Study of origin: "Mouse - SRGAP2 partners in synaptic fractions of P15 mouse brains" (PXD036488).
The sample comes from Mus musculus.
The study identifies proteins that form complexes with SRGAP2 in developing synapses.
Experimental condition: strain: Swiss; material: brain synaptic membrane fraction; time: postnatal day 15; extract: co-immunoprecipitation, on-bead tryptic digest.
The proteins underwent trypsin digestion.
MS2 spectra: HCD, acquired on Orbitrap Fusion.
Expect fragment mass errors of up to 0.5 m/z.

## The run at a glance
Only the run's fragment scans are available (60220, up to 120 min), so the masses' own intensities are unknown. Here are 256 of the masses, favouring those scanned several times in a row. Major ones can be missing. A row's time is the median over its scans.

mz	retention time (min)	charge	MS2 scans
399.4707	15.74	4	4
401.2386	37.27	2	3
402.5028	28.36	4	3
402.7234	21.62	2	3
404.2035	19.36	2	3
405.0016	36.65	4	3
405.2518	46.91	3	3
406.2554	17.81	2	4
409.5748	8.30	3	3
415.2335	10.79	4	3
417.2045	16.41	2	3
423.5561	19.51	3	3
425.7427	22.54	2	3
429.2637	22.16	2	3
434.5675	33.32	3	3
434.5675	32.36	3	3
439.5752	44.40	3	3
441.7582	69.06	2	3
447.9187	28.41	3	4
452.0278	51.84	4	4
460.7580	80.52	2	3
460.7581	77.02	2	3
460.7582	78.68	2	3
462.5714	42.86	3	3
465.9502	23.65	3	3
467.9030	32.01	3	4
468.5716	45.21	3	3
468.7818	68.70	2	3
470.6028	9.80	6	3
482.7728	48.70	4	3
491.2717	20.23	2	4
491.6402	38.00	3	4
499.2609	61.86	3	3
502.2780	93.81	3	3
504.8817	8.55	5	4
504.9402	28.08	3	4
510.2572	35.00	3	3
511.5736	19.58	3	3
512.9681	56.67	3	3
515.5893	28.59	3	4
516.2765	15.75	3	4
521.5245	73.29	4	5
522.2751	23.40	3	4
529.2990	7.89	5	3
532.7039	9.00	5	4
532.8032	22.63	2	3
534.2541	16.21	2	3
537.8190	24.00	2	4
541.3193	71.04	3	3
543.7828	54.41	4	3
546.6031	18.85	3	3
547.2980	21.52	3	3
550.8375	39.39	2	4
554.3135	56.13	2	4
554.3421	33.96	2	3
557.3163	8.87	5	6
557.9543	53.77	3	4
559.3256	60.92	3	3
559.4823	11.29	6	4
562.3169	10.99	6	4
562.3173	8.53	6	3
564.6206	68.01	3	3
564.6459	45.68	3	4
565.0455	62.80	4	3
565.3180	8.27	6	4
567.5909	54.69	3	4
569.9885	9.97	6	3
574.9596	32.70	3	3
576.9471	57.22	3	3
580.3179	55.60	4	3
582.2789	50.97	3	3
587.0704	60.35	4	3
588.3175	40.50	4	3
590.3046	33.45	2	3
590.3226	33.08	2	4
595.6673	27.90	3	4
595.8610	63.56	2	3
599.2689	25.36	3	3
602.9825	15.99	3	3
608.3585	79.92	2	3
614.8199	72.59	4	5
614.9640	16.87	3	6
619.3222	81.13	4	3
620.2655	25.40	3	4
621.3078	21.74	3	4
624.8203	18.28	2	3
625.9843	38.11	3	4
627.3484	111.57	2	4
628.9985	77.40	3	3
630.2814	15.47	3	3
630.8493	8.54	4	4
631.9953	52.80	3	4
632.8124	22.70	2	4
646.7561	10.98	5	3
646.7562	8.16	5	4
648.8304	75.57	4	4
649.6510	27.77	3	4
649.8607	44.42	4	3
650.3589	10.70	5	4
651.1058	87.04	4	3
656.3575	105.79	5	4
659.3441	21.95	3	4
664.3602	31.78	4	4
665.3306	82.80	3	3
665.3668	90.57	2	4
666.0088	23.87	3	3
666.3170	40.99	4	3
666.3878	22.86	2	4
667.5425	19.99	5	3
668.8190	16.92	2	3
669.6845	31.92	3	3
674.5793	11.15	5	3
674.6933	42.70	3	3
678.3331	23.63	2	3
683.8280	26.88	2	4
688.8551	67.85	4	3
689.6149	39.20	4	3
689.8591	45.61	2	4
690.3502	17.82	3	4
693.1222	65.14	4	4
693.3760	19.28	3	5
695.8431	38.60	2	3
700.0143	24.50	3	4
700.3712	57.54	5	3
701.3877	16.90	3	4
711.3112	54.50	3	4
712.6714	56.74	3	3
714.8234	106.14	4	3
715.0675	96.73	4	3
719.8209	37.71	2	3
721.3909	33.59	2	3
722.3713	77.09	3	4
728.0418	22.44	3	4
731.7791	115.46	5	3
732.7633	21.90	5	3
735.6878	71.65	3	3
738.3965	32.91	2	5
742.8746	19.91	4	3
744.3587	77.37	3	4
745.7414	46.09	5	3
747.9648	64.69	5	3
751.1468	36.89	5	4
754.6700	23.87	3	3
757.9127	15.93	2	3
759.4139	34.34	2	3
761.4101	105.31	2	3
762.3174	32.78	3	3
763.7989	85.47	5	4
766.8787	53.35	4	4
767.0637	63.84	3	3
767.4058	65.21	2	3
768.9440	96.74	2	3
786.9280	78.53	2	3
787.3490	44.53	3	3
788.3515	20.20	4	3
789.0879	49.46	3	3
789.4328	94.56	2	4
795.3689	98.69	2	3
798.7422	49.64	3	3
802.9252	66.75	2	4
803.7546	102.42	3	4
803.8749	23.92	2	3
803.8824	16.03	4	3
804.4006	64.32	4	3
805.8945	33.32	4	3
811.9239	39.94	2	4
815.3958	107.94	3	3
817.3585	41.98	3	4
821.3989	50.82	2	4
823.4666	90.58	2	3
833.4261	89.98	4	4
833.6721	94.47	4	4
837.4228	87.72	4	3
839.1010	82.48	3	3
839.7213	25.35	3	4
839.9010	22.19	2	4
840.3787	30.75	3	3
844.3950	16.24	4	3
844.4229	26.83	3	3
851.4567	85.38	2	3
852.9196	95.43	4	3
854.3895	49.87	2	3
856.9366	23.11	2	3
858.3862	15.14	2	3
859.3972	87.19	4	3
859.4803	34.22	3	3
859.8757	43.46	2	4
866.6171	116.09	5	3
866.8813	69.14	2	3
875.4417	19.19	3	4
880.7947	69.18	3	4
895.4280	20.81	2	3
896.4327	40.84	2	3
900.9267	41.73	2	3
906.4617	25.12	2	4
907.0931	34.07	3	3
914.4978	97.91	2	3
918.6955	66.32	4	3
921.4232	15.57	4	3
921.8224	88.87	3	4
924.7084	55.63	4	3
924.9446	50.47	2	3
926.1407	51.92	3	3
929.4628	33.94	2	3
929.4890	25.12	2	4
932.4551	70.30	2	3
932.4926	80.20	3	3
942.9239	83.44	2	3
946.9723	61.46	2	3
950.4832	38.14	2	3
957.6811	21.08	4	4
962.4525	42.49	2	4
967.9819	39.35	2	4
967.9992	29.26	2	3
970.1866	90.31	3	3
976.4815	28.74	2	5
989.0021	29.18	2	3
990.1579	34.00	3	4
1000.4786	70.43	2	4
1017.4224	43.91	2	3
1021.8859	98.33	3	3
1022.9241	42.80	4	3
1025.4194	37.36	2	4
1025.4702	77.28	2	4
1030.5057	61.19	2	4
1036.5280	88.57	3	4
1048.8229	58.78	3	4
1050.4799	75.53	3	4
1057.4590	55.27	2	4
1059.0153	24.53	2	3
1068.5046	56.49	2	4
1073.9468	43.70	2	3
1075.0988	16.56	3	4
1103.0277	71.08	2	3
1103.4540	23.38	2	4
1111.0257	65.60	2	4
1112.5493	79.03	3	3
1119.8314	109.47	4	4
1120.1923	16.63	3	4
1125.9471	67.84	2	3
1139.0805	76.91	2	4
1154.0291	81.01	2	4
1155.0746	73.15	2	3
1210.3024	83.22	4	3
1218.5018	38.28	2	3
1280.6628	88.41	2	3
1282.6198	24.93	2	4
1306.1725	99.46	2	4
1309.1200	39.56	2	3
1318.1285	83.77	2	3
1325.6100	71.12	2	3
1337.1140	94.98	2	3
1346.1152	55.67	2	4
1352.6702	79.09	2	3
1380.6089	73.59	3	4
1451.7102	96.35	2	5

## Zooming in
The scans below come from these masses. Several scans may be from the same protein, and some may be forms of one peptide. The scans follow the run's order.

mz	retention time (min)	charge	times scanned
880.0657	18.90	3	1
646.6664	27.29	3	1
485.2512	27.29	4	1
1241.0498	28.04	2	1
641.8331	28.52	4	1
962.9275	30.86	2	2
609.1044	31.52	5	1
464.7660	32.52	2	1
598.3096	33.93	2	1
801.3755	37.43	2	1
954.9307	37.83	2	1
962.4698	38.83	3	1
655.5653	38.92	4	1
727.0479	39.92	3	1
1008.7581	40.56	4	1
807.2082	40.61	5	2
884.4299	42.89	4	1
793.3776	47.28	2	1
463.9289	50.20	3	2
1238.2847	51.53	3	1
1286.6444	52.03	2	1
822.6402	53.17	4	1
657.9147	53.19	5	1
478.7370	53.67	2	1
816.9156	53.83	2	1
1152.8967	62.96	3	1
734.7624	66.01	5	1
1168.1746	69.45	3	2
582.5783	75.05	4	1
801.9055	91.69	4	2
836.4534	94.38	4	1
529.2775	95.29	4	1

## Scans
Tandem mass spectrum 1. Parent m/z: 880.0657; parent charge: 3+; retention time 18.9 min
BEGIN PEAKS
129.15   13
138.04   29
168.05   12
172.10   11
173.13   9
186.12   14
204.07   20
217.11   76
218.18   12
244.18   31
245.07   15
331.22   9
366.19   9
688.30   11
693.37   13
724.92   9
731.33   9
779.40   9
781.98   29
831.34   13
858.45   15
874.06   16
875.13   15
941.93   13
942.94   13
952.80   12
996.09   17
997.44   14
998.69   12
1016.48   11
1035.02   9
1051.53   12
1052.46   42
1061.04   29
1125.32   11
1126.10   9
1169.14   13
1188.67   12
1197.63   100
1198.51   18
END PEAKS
Assignments: y(2) = 244.18 | y(3) = 331.22 | y(8) = 858.45 | y(15) 2+ = 781.98 | y(16) 2+ = 831.34 | y(18) 2+ = 952.80 | y(20) 2+ = 1061.04 | y(21) 2+ = 1125.32 | y(22) 2+ = 1169.14 | y(23) 2+ = 1197.63 | y(1)-H2O = 129.15 | a(2) = 217.11 | y(20)-H2O 2+ or y(20)-NH3 2+ = 1052.46 | precursor-H2O 3+ = 874.06
Best candidate: MLGSEESQDVGSSEESKGNNLESPK
Estimated confidence: 0.90
Source protein: PDZ domain-containing protein 2 (Pdzd2, E9Q1M1)

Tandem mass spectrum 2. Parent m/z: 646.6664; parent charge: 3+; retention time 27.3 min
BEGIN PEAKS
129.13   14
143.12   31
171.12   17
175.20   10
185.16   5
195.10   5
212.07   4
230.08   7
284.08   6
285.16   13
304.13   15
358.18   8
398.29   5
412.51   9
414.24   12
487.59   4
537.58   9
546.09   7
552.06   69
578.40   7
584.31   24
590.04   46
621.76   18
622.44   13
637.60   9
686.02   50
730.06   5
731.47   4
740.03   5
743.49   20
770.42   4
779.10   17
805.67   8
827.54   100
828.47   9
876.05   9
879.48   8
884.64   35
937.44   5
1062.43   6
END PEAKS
Assignments: y(1) = 175.20 | y(2) = 304.13 | y(8) 2+ = 537.58 | y(10) 2+ = 621.76 | y(11) 2+ = 686.02 | y(12) 2+ = 743.49 | y(13) 2+ = 779.10 | y(14) 2+ = 827.54 | y(14) 3+ = 552.06 | y(15) 2+ = 884.64 | y(15) 3+ = 590.04 | b(2) = 171.12 | b(3) = 285.16 | a(2) = 143.12 | y(15)-H2O 3+ or y(15)-NH3 3+ = 584.31
Best candidate: GINPADKPAWAREVEER
Estimated confidence: 0.99
Source protein: Misshapen-like kinase 1 (Mink1, Q9JM52)

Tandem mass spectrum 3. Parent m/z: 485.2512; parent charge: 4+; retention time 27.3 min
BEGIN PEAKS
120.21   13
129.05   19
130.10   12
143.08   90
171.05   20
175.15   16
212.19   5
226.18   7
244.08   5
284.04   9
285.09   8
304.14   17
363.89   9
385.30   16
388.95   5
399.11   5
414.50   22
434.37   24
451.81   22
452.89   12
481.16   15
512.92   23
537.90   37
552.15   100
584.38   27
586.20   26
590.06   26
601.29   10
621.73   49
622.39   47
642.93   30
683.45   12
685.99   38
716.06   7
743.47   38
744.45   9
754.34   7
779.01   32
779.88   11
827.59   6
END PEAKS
The same neutral mass as scan 2, in a different charge state and at about the same time. The peaks in common include scan 2's y(8) 2+, y(10) 2+, y(11) 2+, y(12) 2+, y(13) 2+, y(14) 2+, y(14) 3+ and y(15) 3+.
Assignments: y(1) = 175.15 | y(2) = 304.14 | y(8) 2+ = 537.90 | y(10) 2+ = 621.73 | y(11) 2+ = 685.99 | y(12) 2+ = 743.47 | y(13) 2+ = 779.01 | y(14) 2+ = 827.59 | y(14) 3+ = 552.15 | y(15) 3+ = 590.06 | b(2) = 171.05 | a(2) = 143.08
Best candidate: GINPADKPAWAREVEER
Estimated confidence: 0.99
Source protein: Misshapen-like kinase 1 (Mink1, Q9JM52)

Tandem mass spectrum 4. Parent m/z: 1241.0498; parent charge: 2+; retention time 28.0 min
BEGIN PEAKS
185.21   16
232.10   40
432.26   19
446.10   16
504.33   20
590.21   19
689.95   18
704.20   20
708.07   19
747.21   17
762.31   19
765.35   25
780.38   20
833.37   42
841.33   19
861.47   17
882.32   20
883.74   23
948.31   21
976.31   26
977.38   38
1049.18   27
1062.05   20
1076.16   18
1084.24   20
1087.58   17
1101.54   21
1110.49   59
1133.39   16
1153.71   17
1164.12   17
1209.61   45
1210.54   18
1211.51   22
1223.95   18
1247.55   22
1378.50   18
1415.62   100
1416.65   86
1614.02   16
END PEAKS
Assignments: y(2) = 232.10 | y(4) = 432.26 | y(6) = 590.21 | y(8) = 704.20 | y(9) = 833.37 | y(10) = 948.31 | y(12) = 1133.39 | y(14) = 1247.55 | y(16) = 1415.62 | y(24) 2+ = 1062.05 | y(25) 2+ = 1110.49 | b(5) = 446.10 | y(25)-H2O 2+ = 1101.54 | b(11)-H2O = 977.38 | y(16) isotope = 1416.65
Best candidate: SSSPSFNSSGGAPAGGGQDEGGSASLGR
Estimated confidence: 0.99
Source protein: PDZ domain-containing protein 2 (Pdzd2, E9Q1M1)

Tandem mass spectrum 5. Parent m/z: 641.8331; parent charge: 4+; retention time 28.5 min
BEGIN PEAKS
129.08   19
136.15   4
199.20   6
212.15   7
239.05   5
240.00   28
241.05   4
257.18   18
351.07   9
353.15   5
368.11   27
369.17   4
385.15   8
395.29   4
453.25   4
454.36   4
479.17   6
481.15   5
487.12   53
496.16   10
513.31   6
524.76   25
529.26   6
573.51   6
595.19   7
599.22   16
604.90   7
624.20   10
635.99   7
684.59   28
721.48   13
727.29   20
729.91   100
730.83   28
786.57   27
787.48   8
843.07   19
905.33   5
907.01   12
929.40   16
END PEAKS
Assignments: y(3) = 395.29 | y(7) = 905.33 | y(7) 2+ = 453.25 | y(9) 2+ = 595.19 | y(12) 2+ = 729.91 | y(12) 3+ = 487.12 | y(13) 2+ = 786.57 | y(13) 3+ = 524.76 | y(14) 2+ = 843.07 | y(15) 2+ = 907.01 | b(2) = 240.00 | b(3) = 368.11 | b(4) = 496.16 | b(5) = 624.20 | b(3)-NH3 = 351.07 | b(4)-NH3 = 479.17 | a(2) = 212.15 | imm Y = 136.15 | b(3) isotope = 369.17
Best candidate: (-17.03)-QQQQQQQILPGDRKPLYHYGR
Estimated confidence: 0.99
Source protein: Misshapen-like kinase 1 (Mink1, Q9JM52)

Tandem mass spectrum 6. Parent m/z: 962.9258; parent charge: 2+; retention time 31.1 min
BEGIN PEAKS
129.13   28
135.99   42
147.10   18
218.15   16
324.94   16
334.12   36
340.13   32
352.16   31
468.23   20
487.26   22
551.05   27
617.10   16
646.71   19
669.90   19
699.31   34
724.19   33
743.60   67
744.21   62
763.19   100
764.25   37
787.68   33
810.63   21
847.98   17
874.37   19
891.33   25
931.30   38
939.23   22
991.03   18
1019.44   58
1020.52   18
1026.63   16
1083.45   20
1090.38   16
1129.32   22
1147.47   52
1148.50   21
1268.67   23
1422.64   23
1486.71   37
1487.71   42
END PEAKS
Assignments: y(1) = 147.10 | y(2) = 218.15 | y(4) = 551.05 | y(6) = 763.19 | y(7) = 891.33 | y(9) = 1019.44 | y(10) = 1090.38 | y(11) = 1147.47 | y(15) = 1486.71 | y(15) 2+ = 743.60 | y(16) 2+ = 787.68 | b(3) = 352.16 | y(1)-H2O = 129.13 | y(7)-NH3 = 874.37 | b(3)-H2O = 334.12 | imm Y = 135.99 | y(6) isotope = 764.25 | y(9) isotope = 1020.52 | y(11) isotope = 1148.50 | y(15) isotope = 1487.71
Best candidate: TSYSPGGQGAGAQPDM(+15.99)WAK
Estimated confidence: 0.98
Source protein: Prickle-like protein 2 (Prickle2, Q80Y24)

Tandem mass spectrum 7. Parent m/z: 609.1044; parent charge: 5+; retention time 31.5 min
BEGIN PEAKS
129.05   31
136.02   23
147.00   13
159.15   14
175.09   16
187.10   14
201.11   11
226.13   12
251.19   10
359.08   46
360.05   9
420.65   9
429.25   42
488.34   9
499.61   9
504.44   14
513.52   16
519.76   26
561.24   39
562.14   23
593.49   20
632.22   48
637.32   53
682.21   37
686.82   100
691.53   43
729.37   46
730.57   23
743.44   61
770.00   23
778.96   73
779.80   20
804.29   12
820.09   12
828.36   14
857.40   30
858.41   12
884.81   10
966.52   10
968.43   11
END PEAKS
Assignments: y(1) = 175.09 | y(5) = 561.24 | y(6) = 632.22 | y(8) = 857.40 | y(8) 2+ = 429.25 | y(15) 2+ = 778.96 | y(15) 3+ = 519.76 | y(17) 2+ = 884.81 | b(3) = 359.08 | b(7) = 828.36 | b(11) 2+ = 637.32 | b(13) 2+ = 743.44 | b(18) 2+ = 968.43 | b(19) 3+ = 691.53 | b(20) 3+ = 729.37 | b(22) 3+ = 804.29 | y(15)-H2O 2+ = 770.00 | b(2)-H2O = 226.13 | b(8)-H2O = 966.52 | a(1) = 129.05 | b(12) 2+ or y(20) 3+ = 686.82 | imm W = 159.15 | b(3) isotope = 360.05 | y(8) isotope = 858.41
Best candidate: RSDPGWERSDSVLPASHGHLPQAGSLER
Estimated confidence: 0.99
Source protein: Misshapen-like kinase 1 (Mink1, Q9JM52)

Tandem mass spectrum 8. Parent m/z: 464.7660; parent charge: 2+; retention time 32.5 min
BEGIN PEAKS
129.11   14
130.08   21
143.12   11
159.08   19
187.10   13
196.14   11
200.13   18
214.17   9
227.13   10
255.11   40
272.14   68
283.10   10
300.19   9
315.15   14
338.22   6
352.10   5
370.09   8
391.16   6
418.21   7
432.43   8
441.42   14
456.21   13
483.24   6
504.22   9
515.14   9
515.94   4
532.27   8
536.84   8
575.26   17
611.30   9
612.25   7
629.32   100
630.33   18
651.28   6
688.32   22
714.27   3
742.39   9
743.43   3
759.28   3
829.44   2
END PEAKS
Assignments: y(4) = 418.21 | y(5) = 532.27 | y(6) = 629.32 | y(6) 2+ = 315.15 | y(7) = 742.39 | b(2) = 300.19 | y(1)-H2O = 129.11 | y(1)-NH3 = 130.08 | y(6)-H2O = 611.30 | b(6)-H2O = 651.28 | a(2) = 272.14 | a(4) = 483.24 | y(6) isotope = 630.33 | y(7) isotope = 743.43
Best candidate: WLPNGTLK
Estimated confidence: 0.90
Source protein: Long-chain-fatty-acid--CoA ligase 1 (Acsl1, P41216) (or a close relative)

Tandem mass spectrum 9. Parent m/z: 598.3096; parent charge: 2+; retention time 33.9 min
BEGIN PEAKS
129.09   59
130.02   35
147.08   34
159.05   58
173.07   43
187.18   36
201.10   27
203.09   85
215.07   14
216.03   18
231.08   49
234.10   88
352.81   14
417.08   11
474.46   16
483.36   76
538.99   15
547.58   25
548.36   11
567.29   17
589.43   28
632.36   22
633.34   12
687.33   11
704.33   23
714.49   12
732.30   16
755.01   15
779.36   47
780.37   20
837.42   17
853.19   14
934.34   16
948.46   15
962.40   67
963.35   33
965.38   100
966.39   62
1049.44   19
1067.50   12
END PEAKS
Assignments: y(1) = 147.08 | y(2) = 234.10 | y(5) = 632.36 | y(6) = 779.36 | y(7) = 965.38 | y(7) 2+ = 483.36 | b(2) = 231.08 | b(3) = 417.08 | b(7) = 962.40 | b(8) = 1049.44 | y(1)-H2O = 129.09 | y(2)-H2O = 216.03 | y(7)-NH3 = 948.46 | y(7)-H2O 2+ = 474.46 | a(2) = 203.09 | precursor-H2O 2+ = 589.43 | imm W = 159.05 | y(6) isotope = 780.37 | b(7) isotope = 963.35 | y(7) isotope = 966.39
Best candidate: TEWFRLESK
Estimated confidence: 0.99
Source protein: Rab11 family-interacting protein 2 (Rab11fip2, G3XA57)

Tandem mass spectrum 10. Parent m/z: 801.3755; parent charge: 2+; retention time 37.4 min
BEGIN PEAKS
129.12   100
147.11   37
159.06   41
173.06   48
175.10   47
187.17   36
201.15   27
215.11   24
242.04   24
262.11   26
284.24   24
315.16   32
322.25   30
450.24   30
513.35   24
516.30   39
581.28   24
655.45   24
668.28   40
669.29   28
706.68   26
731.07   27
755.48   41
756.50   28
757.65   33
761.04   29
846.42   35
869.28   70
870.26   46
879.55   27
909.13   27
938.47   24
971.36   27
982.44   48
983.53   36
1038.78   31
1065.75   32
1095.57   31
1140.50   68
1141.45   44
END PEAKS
Assignments: y(1) = 175.10 | y(2) = 322.25 | y(3) = 450.24 | y(4) = 581.28 | y(5) = 668.28 | y(6) = 755.48 | y(7) = 869.28 | y(8) = 982.44 | y(10) = 1140.50 | b(2) = 201.15 | b(3) = 315.16 | a(2) = 173.06 | y(7) isotope = 870.26 | y(8) isotope = 983.53 | y(10) isotope = 1141.45
Best candidate: LSNM(+15.99)GTLNSSMQFR
Estimated confidence: 0.99
Source protein: Prickle-like protein 2 (Prickle2, Q80Y24)

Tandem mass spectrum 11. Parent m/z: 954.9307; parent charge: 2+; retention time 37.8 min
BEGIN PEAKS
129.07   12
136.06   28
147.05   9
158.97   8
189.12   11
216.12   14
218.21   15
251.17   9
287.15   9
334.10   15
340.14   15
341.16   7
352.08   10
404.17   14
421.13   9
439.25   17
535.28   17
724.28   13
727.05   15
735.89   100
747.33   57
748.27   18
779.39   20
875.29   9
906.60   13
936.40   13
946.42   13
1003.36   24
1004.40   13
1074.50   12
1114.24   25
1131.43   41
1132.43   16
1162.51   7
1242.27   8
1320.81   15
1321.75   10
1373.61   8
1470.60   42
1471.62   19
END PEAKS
Relative to scan 6, this peptide measures about 15.99 Da lighter. The peaks in common include that scan's b(3), y(1) and y(2). Moved by the same mass: scan 6's y(4) to 535.28, y(6) to 747.33, y(7) to 875.29, y(9) to 1003.36, y(10) to 1074.50.
Assignments: y(1) = 147.05 | y(2) = 218.21 | y(3) = 404.17 | y(4) = 535.28 | y(6) = 747.33 | y(7) = 875.29 | y(9) = 1003.36 | y(10) = 1074.50 | y(11) = 1131.43 | y(14) = 1373.61 | y(15) = 1470.60 | y(15) 2+ = 735.89 | y(16) 2+ = 779.39 | b(2) = 189.12 | b(3) = 352.08 | b(4) = 439.25 | b(10) = 906.60 | b(13) = 1162.51 | y(1)-H2O = 129.07 | y(15)-H2O 2+ = 727.05 | b(3)-H2O = 334.10 | b(4)-H2O = 421.13 | imm Y = 136.06 | imm W = 158.97 | y(6) isotope = 748.27 | y(9) isotope = 1004.40 | y(11) isotope = 1132.43 | y(15) isotope = 1471.62
Best candidate: TSYSPGGQGAGAQPDMWAK
Estimated confidence: 0.99
Source protein: Prickle-like protein 2 (Prickle2, Q80Y24)

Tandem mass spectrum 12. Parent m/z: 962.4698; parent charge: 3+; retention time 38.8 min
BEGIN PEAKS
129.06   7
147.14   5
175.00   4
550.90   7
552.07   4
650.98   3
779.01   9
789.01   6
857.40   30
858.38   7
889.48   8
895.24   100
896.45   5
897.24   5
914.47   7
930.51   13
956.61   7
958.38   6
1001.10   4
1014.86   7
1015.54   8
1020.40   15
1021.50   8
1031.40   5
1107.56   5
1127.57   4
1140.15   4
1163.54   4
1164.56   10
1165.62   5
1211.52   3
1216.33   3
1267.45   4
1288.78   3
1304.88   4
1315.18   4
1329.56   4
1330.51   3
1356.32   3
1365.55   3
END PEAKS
Assignments: y(8) = 857.40 | y(11) = 1164.56 | y(15) 2+ = 779.01 | y(25) 3+ = 895.24 | b(11) = 1216.33 | b(12) = 1329.56 | b(18) 2+ = 958.38 | b(19) 2+ = 1014.86 | b(21) 2+ = 1127.57 | b(26) 2+ = 1356.32 | y(20)-H2O 2+ = 1020.40 | precursor-H2O 3+ = 956.61 | y(8) isotope = 858.38 | y(11) isotope = 1165.62 | b(12) isotope = 1330.51
Best candidate: SDPGWERSDSVLPASHGHLPQAGSLER
Estimated confidence: 0.90
Source protein: Misshapen-like kinase 1 (Mink1, Q9JM52)

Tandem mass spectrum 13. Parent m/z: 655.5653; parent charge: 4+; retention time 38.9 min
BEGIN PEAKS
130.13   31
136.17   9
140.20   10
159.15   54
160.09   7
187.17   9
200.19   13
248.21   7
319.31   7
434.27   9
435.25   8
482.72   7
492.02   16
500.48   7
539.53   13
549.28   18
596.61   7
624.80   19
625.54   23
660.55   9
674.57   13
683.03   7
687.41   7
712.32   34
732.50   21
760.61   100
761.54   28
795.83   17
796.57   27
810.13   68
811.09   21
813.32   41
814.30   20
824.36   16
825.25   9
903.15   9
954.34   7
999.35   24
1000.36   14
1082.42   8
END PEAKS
Assignments: no assignments
Best candidate: none found

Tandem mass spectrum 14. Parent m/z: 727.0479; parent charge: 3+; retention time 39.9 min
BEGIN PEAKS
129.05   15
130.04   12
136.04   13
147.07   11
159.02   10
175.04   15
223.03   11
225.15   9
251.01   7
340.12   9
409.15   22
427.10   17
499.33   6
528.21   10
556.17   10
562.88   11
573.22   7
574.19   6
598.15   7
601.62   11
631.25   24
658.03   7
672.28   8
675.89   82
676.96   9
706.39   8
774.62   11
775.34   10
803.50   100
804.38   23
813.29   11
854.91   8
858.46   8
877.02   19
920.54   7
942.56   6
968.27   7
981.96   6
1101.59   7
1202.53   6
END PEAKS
Assignments: y(1) = 175.04 | y(12) 2+ = 675.89 | y(14) 2+ = 775.34 | y(15) 2+ = 803.50 | y(16) 2+ = 877.02 | y(17) 2+ = 920.54 | b(2) = 225.15 | b(3) = 340.12 | b(4) = 427.10 | b(6) = 631.25 | b(10) 2+ = 528.21 | b(4)-H2O = 409.15 | b(5)-H2O = 556.17 | y(10) 2+ or b(11)-H2O 2+ = 562.88
Best candidate: (-17.03)-QIDSFGVVPESGSLKSPHRR
Estimated confidence: 0.90
Source protein: Rab11 family-interacting protein 2 (Rab11fip2, G3XA57)

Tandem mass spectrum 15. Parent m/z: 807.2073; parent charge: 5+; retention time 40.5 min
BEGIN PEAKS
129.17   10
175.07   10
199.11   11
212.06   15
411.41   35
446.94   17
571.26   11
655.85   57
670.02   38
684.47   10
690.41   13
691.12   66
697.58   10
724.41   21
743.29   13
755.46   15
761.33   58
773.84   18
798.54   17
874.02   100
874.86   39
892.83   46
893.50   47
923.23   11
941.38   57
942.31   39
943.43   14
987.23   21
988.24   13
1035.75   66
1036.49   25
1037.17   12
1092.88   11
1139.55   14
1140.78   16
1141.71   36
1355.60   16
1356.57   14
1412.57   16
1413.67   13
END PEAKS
Assignments: y(1) = 175.07 | y(6) = 724.41 | y(7) 2+ = 411.41 | y(8) 2+ = 446.94 | y(17) 2+ = 987.23 | y(18) 2+ = 1035.75 | y(20) 3+ = 761.33 | y(24) 3+ = 874.02 | y(25) 3+ = 892.83 | b(9) = 941.38 | b(11) = 1139.55 | b(13) = 1355.60 | b(14) = 1412.57 | b(15) 2+ = 755.46 | b(9) isotope = 942.31 | b(13) isotope = 1356.57 | b(14) isotope = 1413.67
Best candidate: GAVIRQNSDPTSEGPGPSPNPPSWVRPDNEAPPKVPQR isolated at M+1
Estimated confidence: 0.55
Could also be: GAVIRQNSDPTSEGPGPSPN(+0.98)PPSWVRPDNEAPPKVPQR - 0.20; GAVIRQNSDPTSEGPGPSPNPPSWVRPDN(+0.98)EAPPKVPQR - 0.10
Source protein: Misshapen-like kinase 1 (Mink1, Q9JM52)

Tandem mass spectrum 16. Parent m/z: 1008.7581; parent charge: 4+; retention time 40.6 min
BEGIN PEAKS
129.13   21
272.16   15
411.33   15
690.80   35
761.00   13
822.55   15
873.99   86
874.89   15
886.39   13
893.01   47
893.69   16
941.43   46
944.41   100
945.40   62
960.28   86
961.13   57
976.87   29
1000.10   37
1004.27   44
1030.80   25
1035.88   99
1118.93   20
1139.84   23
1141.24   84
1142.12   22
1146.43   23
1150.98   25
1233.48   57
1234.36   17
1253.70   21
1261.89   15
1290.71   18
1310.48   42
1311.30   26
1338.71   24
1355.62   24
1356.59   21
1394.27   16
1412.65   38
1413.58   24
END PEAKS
Assignments: y(7) 2+ = 411.33 | y(20) 2+ = 1141.24 | y(20) 3+ = 761.00 | y(22) 2+ = 1233.48 | y(22) 3+ = 822.55 | y(23) 2+ = 1261.89 | y(24) 2+ = 1310.48 | y(24) 3+ = 873.99 | y(25) 2+ = 1338.71 | y(25) 3+ = 893.01 | y(29) 3+ = 1030.80 | b(2) = 129.13 | b(9) = 941.43 | b(13) = 1355.62 | b(14) = 1412.65 | y(26)-H2O 2+ = 1394.27 | b(13) isotope = 1356.59 | b(14) isotope = 1413.58
Best candidate: GAVIRQNSDPTSEGPGPSPNPPSWVRPDNEAPPKVPQR isolated at M+1
Estimated confidence: 0.65
Could also be: GAVIRQNSDPTSEGPGPSPNPPSWVRPDNEAPPKVPQ(+0.98)R - 0.10
Source protein: Misshapen-like kinase 1 (Mink1, Q9JM52), if the peptide is right

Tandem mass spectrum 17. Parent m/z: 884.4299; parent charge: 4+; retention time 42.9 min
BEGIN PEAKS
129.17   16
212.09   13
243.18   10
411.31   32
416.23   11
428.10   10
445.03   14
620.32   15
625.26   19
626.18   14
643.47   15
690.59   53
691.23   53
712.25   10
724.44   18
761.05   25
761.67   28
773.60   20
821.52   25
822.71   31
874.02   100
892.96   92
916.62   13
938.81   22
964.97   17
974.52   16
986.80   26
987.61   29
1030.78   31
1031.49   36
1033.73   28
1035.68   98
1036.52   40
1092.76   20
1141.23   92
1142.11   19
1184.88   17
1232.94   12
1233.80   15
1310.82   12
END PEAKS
Assignments: y(6) = 724.44 | y(7) = 821.52 | y(7) 2+ = 411.31 | y(16) 2+ = 938.81 | y(17) 2+ = 986.80 | y(18) 2+ = 1035.68 | y(19) 2+ = 1092.76 | y(20) 2+ = 1141.23 | y(21) 2+ = 1184.88 | y(22) 3+ = 822.71 | y(25) 3+ = 892.96 | y(27) 3+ = 964.97 | y(29) 3+ = 1030.78 | b(2) = 243.18 | b(4) = 445.03 | b(6) = 643.47 | b(9) = 916.62 | b(4)-NH3 = 428.10 | b(6)-H2O = 625.26 | b(7)-H2O = 712.25 | b(18) 2+ or y(24) 3+ = 874.02
Best candidate: QNSDPTSEGPGPSPNPPSWVRPDNEAPPKVPQR
Estimated confidence: 0.90
Source protein: Misshapen-like kinase 1 (Mink1, Q9JM52)

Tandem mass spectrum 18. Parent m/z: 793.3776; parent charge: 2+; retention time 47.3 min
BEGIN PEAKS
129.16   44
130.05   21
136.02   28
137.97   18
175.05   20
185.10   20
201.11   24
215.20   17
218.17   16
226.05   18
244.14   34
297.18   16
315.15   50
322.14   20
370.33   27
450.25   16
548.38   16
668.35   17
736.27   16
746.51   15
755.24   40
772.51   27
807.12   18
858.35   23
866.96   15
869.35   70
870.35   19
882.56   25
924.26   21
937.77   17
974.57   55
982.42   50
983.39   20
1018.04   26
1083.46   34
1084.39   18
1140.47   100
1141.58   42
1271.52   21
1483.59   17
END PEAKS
Against scan 10, this peptide measures about 16.00 Da lighter. Shared peaks include scan 10's y(1), y(2), y(3), y(5), y(6), y(7), y(8) and y(10).
Assignments: y(1) = 175.05 | y(2) = 322.14 | y(3) = 450.25 | y(5) = 668.35 | y(6) = 755.24 | y(7) = 869.35 | y(8) = 982.42 | y(9) = 1083.46 | y(10) = 1140.47 | y(11) = 1271.52 | b(2) = 201.11 | b(3) = 315.15 | b(3)-H2O = 297.18 | y(7) isotope = 870.35 | y(8) isotope = 983.39 | y(9) isotope = 1084.39 | y(10) isotope = 1141.58
Best candidate: LSNMGTLNSSMQFR
Estimated confidence: 0.99
Source protein: Prickle-like protein 2 (Prickle2, Q80Y24)

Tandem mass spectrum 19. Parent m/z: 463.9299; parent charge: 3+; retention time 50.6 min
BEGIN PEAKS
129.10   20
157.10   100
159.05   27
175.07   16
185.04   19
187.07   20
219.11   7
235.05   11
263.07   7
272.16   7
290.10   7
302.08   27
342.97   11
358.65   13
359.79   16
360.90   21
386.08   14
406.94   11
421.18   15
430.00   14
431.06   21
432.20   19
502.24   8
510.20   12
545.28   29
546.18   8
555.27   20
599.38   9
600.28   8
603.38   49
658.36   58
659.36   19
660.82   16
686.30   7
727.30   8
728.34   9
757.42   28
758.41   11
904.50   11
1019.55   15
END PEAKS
Assignments: y(1) = 175.07 | y(3) = 432.20 | y(4) = 545.28 | y(5) = 658.36 | y(6) = 757.42 | y(7) = 904.50 | y(8) = 1019.55 | y(8) 2+ = 510.20 | y(10) 2+ = 603.38 | b(2) = 185.04 | b(11)-H2O 2+ = 599.38 | a(2) or y(1)-H2O = 157.10 | y(4) isotope = 546.18 | y(5) isotope = 659.36 | y(6) isotope = 758.41
Best candidate: AIGEDFVLLKER
Estimated confidence: 0.99
Source protein: Misshapen-like kinase 1 (Mink1, Q9JM52)

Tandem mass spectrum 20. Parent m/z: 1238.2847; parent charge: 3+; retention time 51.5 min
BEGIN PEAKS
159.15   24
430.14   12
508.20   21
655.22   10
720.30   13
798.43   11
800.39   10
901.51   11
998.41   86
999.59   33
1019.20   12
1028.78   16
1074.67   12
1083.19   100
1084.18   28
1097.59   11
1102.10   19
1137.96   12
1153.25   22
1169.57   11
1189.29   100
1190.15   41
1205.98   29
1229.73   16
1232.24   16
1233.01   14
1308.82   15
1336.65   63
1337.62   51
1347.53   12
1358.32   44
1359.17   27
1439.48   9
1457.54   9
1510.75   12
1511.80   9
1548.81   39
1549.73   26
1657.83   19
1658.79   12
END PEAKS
Assignments: y(4) = 430.14 | y(8) = 800.39 | y(9) = 901.51 | y(10) = 998.41 | y(11) = 1097.59 | y(14) = 1336.65 | y(16) = 1548.81 | y(21) 2+ = 1028.78 | y(22) 2+ = 1102.10 | y(25) 2+ = 1229.73 | y(30) 3+ = 1019.20 | b(13) = 1439.48 | b(13) 2+ = 720.30 | b(14) = 1510.75 | b(15) = 1657.83 | b(20) 2+ = 1083.19 | b(22) 2+ = 1189.29 | b(25) 2+ = 1308.82 | b(26) 2+ = 1358.32 | b(28) 2+ = 1457.54 | y(23) 2+ or y(33) 3+ = 1137.96 | precursor-H2O 3+ = 1232.24 | y(10) isotope = 999.59 | y(14) isotope = 1337.62 | b(14) isotope = 1511.80 | y(16) isotope = 1549.73 | b(15) isotope = 1658.79
Best candidate: SQSLQDQPTRNLAAFPASHDPDPAAVPTPTATPSAR
Estimated confidence: 0.90
Source protein: Misshapen-like kinase 1 (Mink1, Q9JM52)

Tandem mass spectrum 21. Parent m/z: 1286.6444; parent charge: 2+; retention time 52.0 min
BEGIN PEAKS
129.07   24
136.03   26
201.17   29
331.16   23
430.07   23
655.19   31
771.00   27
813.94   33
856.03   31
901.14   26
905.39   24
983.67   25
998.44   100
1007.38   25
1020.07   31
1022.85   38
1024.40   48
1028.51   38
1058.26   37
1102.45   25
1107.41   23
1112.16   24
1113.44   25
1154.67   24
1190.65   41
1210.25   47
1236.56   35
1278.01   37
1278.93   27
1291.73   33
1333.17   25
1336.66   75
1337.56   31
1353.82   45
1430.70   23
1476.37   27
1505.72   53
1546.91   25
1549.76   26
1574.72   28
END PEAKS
Relative to scan 20, the neutral mass is about 1140.56 Da lighter. Recurring here: scan 20's y(4), y(10), y(14), y(21) 2+ and y(22) 2+.
Assignments: y(4) = 430.07 | y(10) = 998.44 | y(14) = 1336.66 | y(18) 2+ = 901.14 | y(21) 2+ = 1028.51 | y(22) 2+ = 1102.45 | b(10) = 1024.40 | b(12) = 1236.56 | b(16) = 1574.72 | b(10)-NH3 = 1007.38 | precursor-H2O 2+ = 1278.01 | y(14) isotope = 1337.56
Best candidate: NLAAFPASHDPDPAAVPTPTATPSAR
Estimated confidence: 0.90
Source protein: Misshapen-like kinase 1 (Mink1, Q9JM52)

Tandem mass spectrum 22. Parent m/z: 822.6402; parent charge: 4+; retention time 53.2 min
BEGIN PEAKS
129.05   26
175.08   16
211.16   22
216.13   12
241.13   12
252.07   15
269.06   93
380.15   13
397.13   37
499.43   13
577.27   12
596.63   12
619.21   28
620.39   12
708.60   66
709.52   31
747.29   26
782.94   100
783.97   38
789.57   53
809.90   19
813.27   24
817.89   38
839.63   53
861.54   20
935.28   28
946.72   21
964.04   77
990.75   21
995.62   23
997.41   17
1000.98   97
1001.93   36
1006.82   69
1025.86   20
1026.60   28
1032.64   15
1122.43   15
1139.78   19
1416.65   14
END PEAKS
Assignments: y(1) = 175.08 | y(5) = 619.21 | y(6) = 747.29 | y(8) = 997.41 | y(8) 2+ = 499.43 | y(10) 2+ = 577.27 | y(14) 2+ = 782.94 | y(15) 2+ = 839.63 | y(17) 2+ = 946.72 | y(18) 2+ = 990.75 | y(19) 2+ = 1025.86 | y(22) 2+ = 1139.78 | y(27) 3+ = 964.04 | y(28) 3+ = 1006.82 | b(2) = 269.06 | b(3) = 397.13 | b(10) = 1122.43 | b(16) 2+ = 861.54 | b(3)-NH3 = 380.15 | a(2) = 241.13 | precursor-H2O 4+ = 817.89 | y(5) isotope = 620.39
Best candidate: MHQSFDFDGGIASSKLPGQEGVHIQPMSER isolated at M+2
Estimated confidence: 0.95
Source protein: Prickle-like protein 2 (Prickle2, Q80Y24)

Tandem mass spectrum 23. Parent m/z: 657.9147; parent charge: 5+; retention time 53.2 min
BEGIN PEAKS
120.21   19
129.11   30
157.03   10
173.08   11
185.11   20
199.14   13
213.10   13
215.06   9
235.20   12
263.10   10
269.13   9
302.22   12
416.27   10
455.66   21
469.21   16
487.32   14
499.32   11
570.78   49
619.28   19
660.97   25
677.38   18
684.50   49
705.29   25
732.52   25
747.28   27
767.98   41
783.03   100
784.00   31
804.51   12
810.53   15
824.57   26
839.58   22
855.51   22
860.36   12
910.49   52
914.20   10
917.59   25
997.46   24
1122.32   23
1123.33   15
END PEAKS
Assignments: y(5) = 619.28 | y(6) = 747.28 | y(7) = 860.36 | y(8) = 997.46 | y(8) 2+ = 499.32 | y(14) 2+ = 783.03 | y(15) 2+ = 839.58 | y(18) 3+ = 660.97 | y(19) 3+ = 684.50 | b(2) = 269.13 | b(3) 2+ = 199.14 | b(10) = 1122.32 | y(1)-H2O = 157.03 | imm F = 120.21 | b(10) isotope = 1123.33
Best candidate: MHQSFDFDGGIASSKLPGQEGVHIQPMSER
Estimated confidence: 0.90
Source protein: Prickle-like protein 2 (Prickle2, Q80Y24)

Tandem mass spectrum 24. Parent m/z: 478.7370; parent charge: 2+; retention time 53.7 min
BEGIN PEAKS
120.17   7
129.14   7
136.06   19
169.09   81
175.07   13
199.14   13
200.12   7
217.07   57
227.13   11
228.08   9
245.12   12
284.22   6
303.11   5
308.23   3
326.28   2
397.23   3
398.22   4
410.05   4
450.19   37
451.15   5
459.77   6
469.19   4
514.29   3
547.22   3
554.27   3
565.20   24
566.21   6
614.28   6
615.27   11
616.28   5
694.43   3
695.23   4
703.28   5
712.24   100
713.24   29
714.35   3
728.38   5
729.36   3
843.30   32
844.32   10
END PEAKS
Assignments: y(1) = 175.07 | y(2) = 303.11 | y(3) = 450.19 | y(4) = 565.20 | y(5) = 712.24 | y(6) = 843.30 | b(2) = 245.12 | y(4)-H2O = 547.22 | y(5)-NH3 = 695.23 | b(2)-H2O = 227.13 | a(2) = 217.07 | imm F = 120.17 | y(3) isotope = 451.15 | y(4) isotope = 566.21 | y(5) isotope = 713.24 | y(6) isotope = 844.32
Best candidate: LMFDFQR
Estimated confidence: 0.99
Source protein: Prickle-like protein 2 (Prickle2, Q80Y24)

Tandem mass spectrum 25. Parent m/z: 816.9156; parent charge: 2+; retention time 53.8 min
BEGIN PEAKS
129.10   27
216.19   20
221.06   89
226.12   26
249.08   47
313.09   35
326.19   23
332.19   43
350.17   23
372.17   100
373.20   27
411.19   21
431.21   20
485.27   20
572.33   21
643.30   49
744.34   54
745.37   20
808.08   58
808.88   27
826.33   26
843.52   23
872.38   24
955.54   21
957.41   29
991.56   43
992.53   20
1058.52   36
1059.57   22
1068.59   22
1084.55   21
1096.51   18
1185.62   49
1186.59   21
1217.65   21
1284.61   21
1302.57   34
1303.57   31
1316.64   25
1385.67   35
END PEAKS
Assignments: y(3) = 372.17 | y(4) = 485.27 | y(5) = 572.33 | y(6) = 643.30 | y(7) = 744.34 | y(8) = 843.52 | y(9) = 957.41 | y(10) = 1058.52 | y(12) = 1302.57 | b(2) = 216.19 | y(1)-H2O = 129.10 | y(8)-NH3 = 826.33 | y(12)-H2O = 1284.61 | b(3)-H2O = 313.09 | b(4)-NH3 = 411.19 | b(8)-NH3 = 872.38 | precursor-H2O 2+ = 808.08 | y(3) isotope = 373.20 | y(7) isotope = 745.37 | y(10) isotope = 1059.57 | y(12) isotope = 1303.57
Best candidate: QSDPFTNVTASLPQK
Estimated confidence: 0.99
Source protein: Rab11 family-interacting protein 2 (Rab11fip2, G3XA57)

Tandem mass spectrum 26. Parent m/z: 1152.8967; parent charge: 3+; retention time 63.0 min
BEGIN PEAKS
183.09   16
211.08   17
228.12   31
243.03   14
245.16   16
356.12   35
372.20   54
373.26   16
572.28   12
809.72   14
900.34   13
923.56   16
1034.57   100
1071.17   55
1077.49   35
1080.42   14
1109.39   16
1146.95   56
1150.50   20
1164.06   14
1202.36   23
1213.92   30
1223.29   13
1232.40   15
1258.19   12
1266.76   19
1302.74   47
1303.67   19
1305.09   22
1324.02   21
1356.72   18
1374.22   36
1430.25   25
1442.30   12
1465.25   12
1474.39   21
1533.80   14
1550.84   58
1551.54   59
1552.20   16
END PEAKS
Assignments: y(3) = 372.20 | y(5) = 572.28 | y(12) = 1302.74 | y(17) 2+ = 923.56 | y(20) 2+ = 1109.39 | y(22) 2+ = 1202.36 | y(23) 2+ = 1266.76 | y(24) 2+ = 1324.02 | y(26) 2+ = 1430.25 | y(29) 2+ = 1550.84 | y(29) 3+ = 1034.57 | b(2) = 228.12 | b(3) = 356.12 | b(20) 2+ = 1077.49 | b(25) 2+ = 1356.72 | b(2)-NH3 = 211.08 | b(29)-H2O 2+ = 1533.80 | precursor-H2O 3+ = 1146.95 | y(3) isotope = 373.26 | y(12) isotope = 1303.67
Best candidate: LNQPGSIVDEGEHSFGRQSDPFTNVTASLPQK isolated at M+1
Estimated confidence: 0.85
Source protein: Rab11 family-interacting protein 2 (Rab11fip2, G3XA57)

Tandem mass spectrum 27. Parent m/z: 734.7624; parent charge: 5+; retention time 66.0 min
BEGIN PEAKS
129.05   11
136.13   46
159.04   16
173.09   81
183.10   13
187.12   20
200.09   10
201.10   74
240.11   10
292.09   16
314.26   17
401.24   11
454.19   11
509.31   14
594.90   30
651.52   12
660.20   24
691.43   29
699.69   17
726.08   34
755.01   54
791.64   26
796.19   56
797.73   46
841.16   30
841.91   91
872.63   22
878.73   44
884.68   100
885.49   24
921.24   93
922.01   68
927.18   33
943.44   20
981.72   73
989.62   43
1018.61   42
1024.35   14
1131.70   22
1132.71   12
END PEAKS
Assignments: y(10) 2+ = 594.90 | y(11) 2+ = 651.52 | y(16) 2+ = 921.24 | y(17) 2+ = 989.62 | y(17) 3+ = 660.20 | y(20) 3+ = 755.01 | y(21) 3+ = 797.73 | y(23) 3+ = 884.68 | y(24) 3+ = 927.18 | y(25) 3+ = 981.72 | y(26) 3+ = 1024.35 | b(2) = 201.10 | b(3) = 314.26 | b(4) = 401.24 | b(2)-H2O = 183.10 | b(5)-H2O = 454.19 | a(2) = 173.09 | y(9) or y(20) 2+ = 1131.70 | imm Y = 136.13
Best candidate: SLLSAQQYQEMEGNLHQLSNPLGYRDLQSHGR
Estimated confidence: 0.99
Source protein: Prickle-like protein 2 (Prickle2, Q80Y24)

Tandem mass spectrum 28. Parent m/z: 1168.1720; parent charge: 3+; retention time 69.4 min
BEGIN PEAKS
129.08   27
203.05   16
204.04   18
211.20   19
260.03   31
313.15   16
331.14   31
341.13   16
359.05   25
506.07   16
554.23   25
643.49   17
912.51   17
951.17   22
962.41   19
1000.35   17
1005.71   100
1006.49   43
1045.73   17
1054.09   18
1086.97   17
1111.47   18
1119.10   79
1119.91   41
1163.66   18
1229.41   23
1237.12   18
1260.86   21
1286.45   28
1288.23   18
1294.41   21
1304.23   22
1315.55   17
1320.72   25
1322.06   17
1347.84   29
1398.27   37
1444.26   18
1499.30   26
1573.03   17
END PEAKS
Assignments: y(11) = 1286.45 | y(20) 2+ = 1119.10 | y(23) 2+ = 1260.86 | y(24) 2+ = 1304.23 | y(25) 2+ = 1347.84 | y(26) 2+ = 1398.27 | y(28) 2+ = 1499.30 | y(29) 2+ = 1573.03 | b(2) = 203.05 | b(3) = 260.03 | b(4) = 359.05 | b(5) = 506.07 | y(1)-H2O = 129.08 | b(4)-H2O = 341.13 | a(4) = 331.14
Best candidate: SDGVFSDTSSAIVPSTHMPDANPEFSSGEM(+15.99)QMK
Estimated confidence: 0.60
Could also be: SDGVFSDTSSAIVPSTHMPDANPEFSSGEMQM(+15.99)K - 0.30
The peaks do not settle the modification site.
Source protein: Rab11 family-interacting protein 2 (Rab11fip2, G3XA57)

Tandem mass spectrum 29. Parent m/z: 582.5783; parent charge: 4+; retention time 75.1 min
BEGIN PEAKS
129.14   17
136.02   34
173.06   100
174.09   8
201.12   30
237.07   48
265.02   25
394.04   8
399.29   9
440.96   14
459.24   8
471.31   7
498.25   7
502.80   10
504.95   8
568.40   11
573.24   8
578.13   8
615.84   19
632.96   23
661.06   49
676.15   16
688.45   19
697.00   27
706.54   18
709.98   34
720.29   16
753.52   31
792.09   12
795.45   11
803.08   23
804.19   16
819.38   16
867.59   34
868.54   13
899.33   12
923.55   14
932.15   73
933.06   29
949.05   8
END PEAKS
Assignments: y(6) = 795.45 | y(7) = 923.55 | y(9) 2+ = 568.40 | y(10) 2+ = 632.96 | y(11) 2+ = 697.00 | y(12) 2+ = 753.52 | y(13) 2+ = 803.08 | y(14) 2+ = 867.59 | y(15) 2+ = 932.15 | y(16) 3+ = 676.15 | y(17) 3+ = 709.98 | b(2) = 201.12 | b(15) 2+ = 899.33 | a(2) = 173.06 | precursor-H2O 4+ = 578.13 | imm Y = 136.02
Best candidate: SLTYEEVLQELVKHKELLR
Estimated confidence: 0.99
Source protein: Rab11 family-interacting protein 2 (Rab11fip2, G3XA57)

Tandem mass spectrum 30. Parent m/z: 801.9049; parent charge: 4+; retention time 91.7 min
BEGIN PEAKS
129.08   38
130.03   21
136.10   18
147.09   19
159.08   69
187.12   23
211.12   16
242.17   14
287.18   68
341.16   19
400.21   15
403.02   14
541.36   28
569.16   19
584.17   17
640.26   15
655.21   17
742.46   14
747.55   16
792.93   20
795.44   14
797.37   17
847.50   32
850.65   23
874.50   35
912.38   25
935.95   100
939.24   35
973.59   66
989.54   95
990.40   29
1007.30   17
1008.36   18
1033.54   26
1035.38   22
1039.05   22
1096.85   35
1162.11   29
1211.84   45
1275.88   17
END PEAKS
Assignments: y(1) = 147.09 | y(6) = 747.55 | y(14) 2+ = 874.50 | y(15) 2+ = 939.24 | y(16) 2+ = 989.54 | y(17) 2+ = 1039.05 | y(18) 2+ = 1096.85 | y(19) 2+ = 1162.11 | y(20) 2+ = 1211.84 | y(21) 2+ = 1275.88 | y(23) 3+ = 912.38 | y(24) 3+ = 935.95 | y(25) 3+ = 973.59 | y(27) 3+ = 1035.38 | b(2) = 159.08 | b(3) = 287.18 | b(4) = 400.21 | b(7) = 655.21 | y(1)-H2O = 129.08 | y(2)-H2O = 242.17 | precursor-H2O 4+ = 797.37
Best candidate: TGQLAAIKVMDVTEDEEEEIKQEINMLK
Estimated confidence: 0.99
Source protein: Misshapen-like kinase 1 (Mink1, Q9JM52)

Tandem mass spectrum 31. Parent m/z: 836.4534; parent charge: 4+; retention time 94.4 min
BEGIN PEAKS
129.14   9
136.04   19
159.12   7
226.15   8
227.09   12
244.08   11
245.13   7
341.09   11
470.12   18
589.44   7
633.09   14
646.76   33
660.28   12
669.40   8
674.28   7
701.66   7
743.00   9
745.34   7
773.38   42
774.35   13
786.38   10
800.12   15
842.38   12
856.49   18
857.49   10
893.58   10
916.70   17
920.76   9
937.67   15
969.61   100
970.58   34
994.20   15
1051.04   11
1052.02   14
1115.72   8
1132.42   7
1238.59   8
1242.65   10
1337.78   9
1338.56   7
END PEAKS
Assignments: y(8) = 842.38 | y(12) = 1238.59 | y(13) = 1337.78 | y(13) 2+ = 669.40 | y(15) 2+ = 800.12 | y(16) 2+ = 856.49 | y(18) 2+ = 969.61 | y(18) 3+ = 646.76 | y(19) 2+ = 1051.04 | y(20) 2+ = 1115.72 | b(6) = 660.28 | b(7) = 773.38 | b(11) = 1242.65 | y(1)-H2O = 129.14 | a(2) = 159.12 | a(7) = 745.34 | y(14) 2+ or b(13)-H2O 2+ = 743.00 | y(17) 2+ or b(16)-H2O 2+ = 920.76 | imm Y = 136.04 | b(7) isotope = 774.35
Best candidate: VSDKVMIPQDEYPEINFVGLLIGPRGNTLK
Estimated confidence: 0.90
Source protein: Splicing factor 1 (Sf1, Q64213)

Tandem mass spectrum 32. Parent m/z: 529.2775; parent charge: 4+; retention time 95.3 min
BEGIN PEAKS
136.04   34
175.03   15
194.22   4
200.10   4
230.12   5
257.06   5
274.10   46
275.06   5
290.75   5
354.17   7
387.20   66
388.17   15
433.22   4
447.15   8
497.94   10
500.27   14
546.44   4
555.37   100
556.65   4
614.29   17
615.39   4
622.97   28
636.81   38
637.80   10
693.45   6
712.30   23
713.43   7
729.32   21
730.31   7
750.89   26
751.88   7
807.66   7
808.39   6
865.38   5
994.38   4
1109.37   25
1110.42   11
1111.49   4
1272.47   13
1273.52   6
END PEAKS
Assignments: y(1) = 175.03 | y(2) = 274.10 | y(3) = 387.20 | y(3) 2+ = 194.22 | y(4) = 500.27 | y(5) = 614.29 | y(6) = 729.32 | b(3) = 354.17 | b(7) = 865.38 | b(7) 2+ = 433.22 | b(8) = 994.38 | b(8) 2+ = 497.94 | b(9) = 1109.37 | b(9) 2+ = 555.37 | b(10) = 1272.47 | b(10) 2+ = 636.81 | b(11) 2+ = 693.45 | b(12) 2+ = 750.89 | b(13) 2+ = 807.66 | y(2)-NH3 = 257.06 | y(6)-NH3 = 712.30 | imm Y = 136.04 | y(3) isotope = 388.17 | y(5) isotope = 615.39 | y(6)-NH3 isotope = 713.43 | y(6) isotope = 730.31 | b(9) isotope = 1110.42 | b(10) isotope = 1273.52
Best candidate: DTHIRELEDYIDNLLVR
Estimated confidence: 0.99
Source protein: Rab11 family-interacting protein 2 (Rab11fip2, G3XA57)

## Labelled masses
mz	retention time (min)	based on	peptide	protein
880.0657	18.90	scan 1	MLGSEESQDVGSSEESKGNNLESPK	Pdzd2
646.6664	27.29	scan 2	GINPADKPAWAREVEER	Mink1
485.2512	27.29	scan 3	GINPADKPAWAREVEER	Mink1
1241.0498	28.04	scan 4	SSSPSFNSSGGAPAGGGQDEGGSASLGR	Pdzd2
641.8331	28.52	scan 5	(-17.03)-QQQQQQQILPGDRKPLYHYGR	Mink1
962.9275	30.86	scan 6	TSYSPGGQGAGAQPDM(+15.99)WAK	Prickle2
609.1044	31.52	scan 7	RSDPGWERSDSVLPASHGHLPQAGSLER	Mink1
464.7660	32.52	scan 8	WLPNGTLK	Acsl1 (or a close relative)
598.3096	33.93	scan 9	TEWFRLESK	Rab11fip2
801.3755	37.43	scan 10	LSNM(+15.99)GTLNSSMQFR	Prickle2
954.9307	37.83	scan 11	TSYSPGGQGAGAQPDMWAK	Prickle2
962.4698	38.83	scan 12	SDPGWERSDSVLPASHGHLPQAGSLER	Mink1
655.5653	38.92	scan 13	unknown	-
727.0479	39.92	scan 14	(-17.03)-QIDSFGVVPESGSLKSPHRR	Rab11fip2
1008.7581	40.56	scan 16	GAVIRQNSDPTSEGPGPSPNPPSWVRPDNEAPPKVPQR isolated at M+1 (uncertain)	Mink1, if the peptide is right
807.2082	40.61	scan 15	GAVIRQNSDPTSEGPGPSPNPPSWVRPDNEAPPKVPQR isolated at M+1 (modification uncertain)	Mink1
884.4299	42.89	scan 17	QNSDPTSEGPGPSPNPPSWVRPDNEAPPKVPQR	Mink1
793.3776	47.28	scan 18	LSNMGTLNSSMQFR	Prickle2
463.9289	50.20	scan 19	AIGEDFVLLKER	Mink1
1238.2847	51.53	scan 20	SQSLQDQPTRNLAAFPASHDPDPAAVPTPTATPSAR	Mink1
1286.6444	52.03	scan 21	NLAAFPASHDPDPAAVPTPTATPSAR	Mink1
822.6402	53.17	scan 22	MHQSFDFDGGIASSKLPGQEGVHIQPMSER isolated at M+2	Prickle2
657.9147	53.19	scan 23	MHQSFDFDGGIASSKLPGQEGVHIQPMSER	Prickle2
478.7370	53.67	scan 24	LMFDFQR	Prickle2
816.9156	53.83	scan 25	QSDPFTNVTASLPQK	Rab11fip2
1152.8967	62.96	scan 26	LNQPGSIVDEGEHSFGRQSDPFTNVTASLPQK isolated at M+1	Rab11fip2
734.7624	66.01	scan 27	SLLSAQQYQEMEGNLHQLSNPLGYRDLQSHGR	Prickle2
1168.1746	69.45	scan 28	SDGVFSDTSSAIVPSTHMPDANPEFSSGEM(+15.99)QMK (site uncertain)	Rab11fip2
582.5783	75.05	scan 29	SLTYEEVLQELVKHKELLR	Rab11fip2
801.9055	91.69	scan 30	TGQLAAIKVMDVTEDEEEEIKQEINMLK	Mink1
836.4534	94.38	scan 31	VSDKVMIPQDEYPEINFVGLLIGPRGNTLK	Sf1
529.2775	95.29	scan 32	DTHIRELEDYIDNLLVR	Rab11fip2

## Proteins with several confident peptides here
- Scans 1 and 4: 2 peptides of PDZ domain-containing protein 2 (Pdzd2, E9Q1M1). These scans cover residues 471-495 and 692-719 of its 2796 residues.
- Scans 2, 3, 5, 7, 12, 15, 17, 19, 20, 21 and 30: 10 peptides of Misshapen-like kinase 1 (Mink1, Q9JM52). These scans cover residues 47-74, 491-528, 601-674, 705-732 and 773-784 of its 1308 residues. Scan 16 may belong here too.
- Scans 6, 10, 11, 18, 22, 23, 24 and 27: 5 peptides of Prickle-like protein 2 (Prickle2, Q80Y24). These scans cover residues 16-22, 426-444, 588-601 and 608-669 of its 845 residues.
- Scans 9, 14, 25, 26, 28, 29 and 32: 7 peptides of Rab11 family-interacting protein 2 (Rab11fip2, G3XA57). These scans cover residues 117-125, 176-208, 255-274, 283-314, 450-468 and 471-487 of its 512 residues.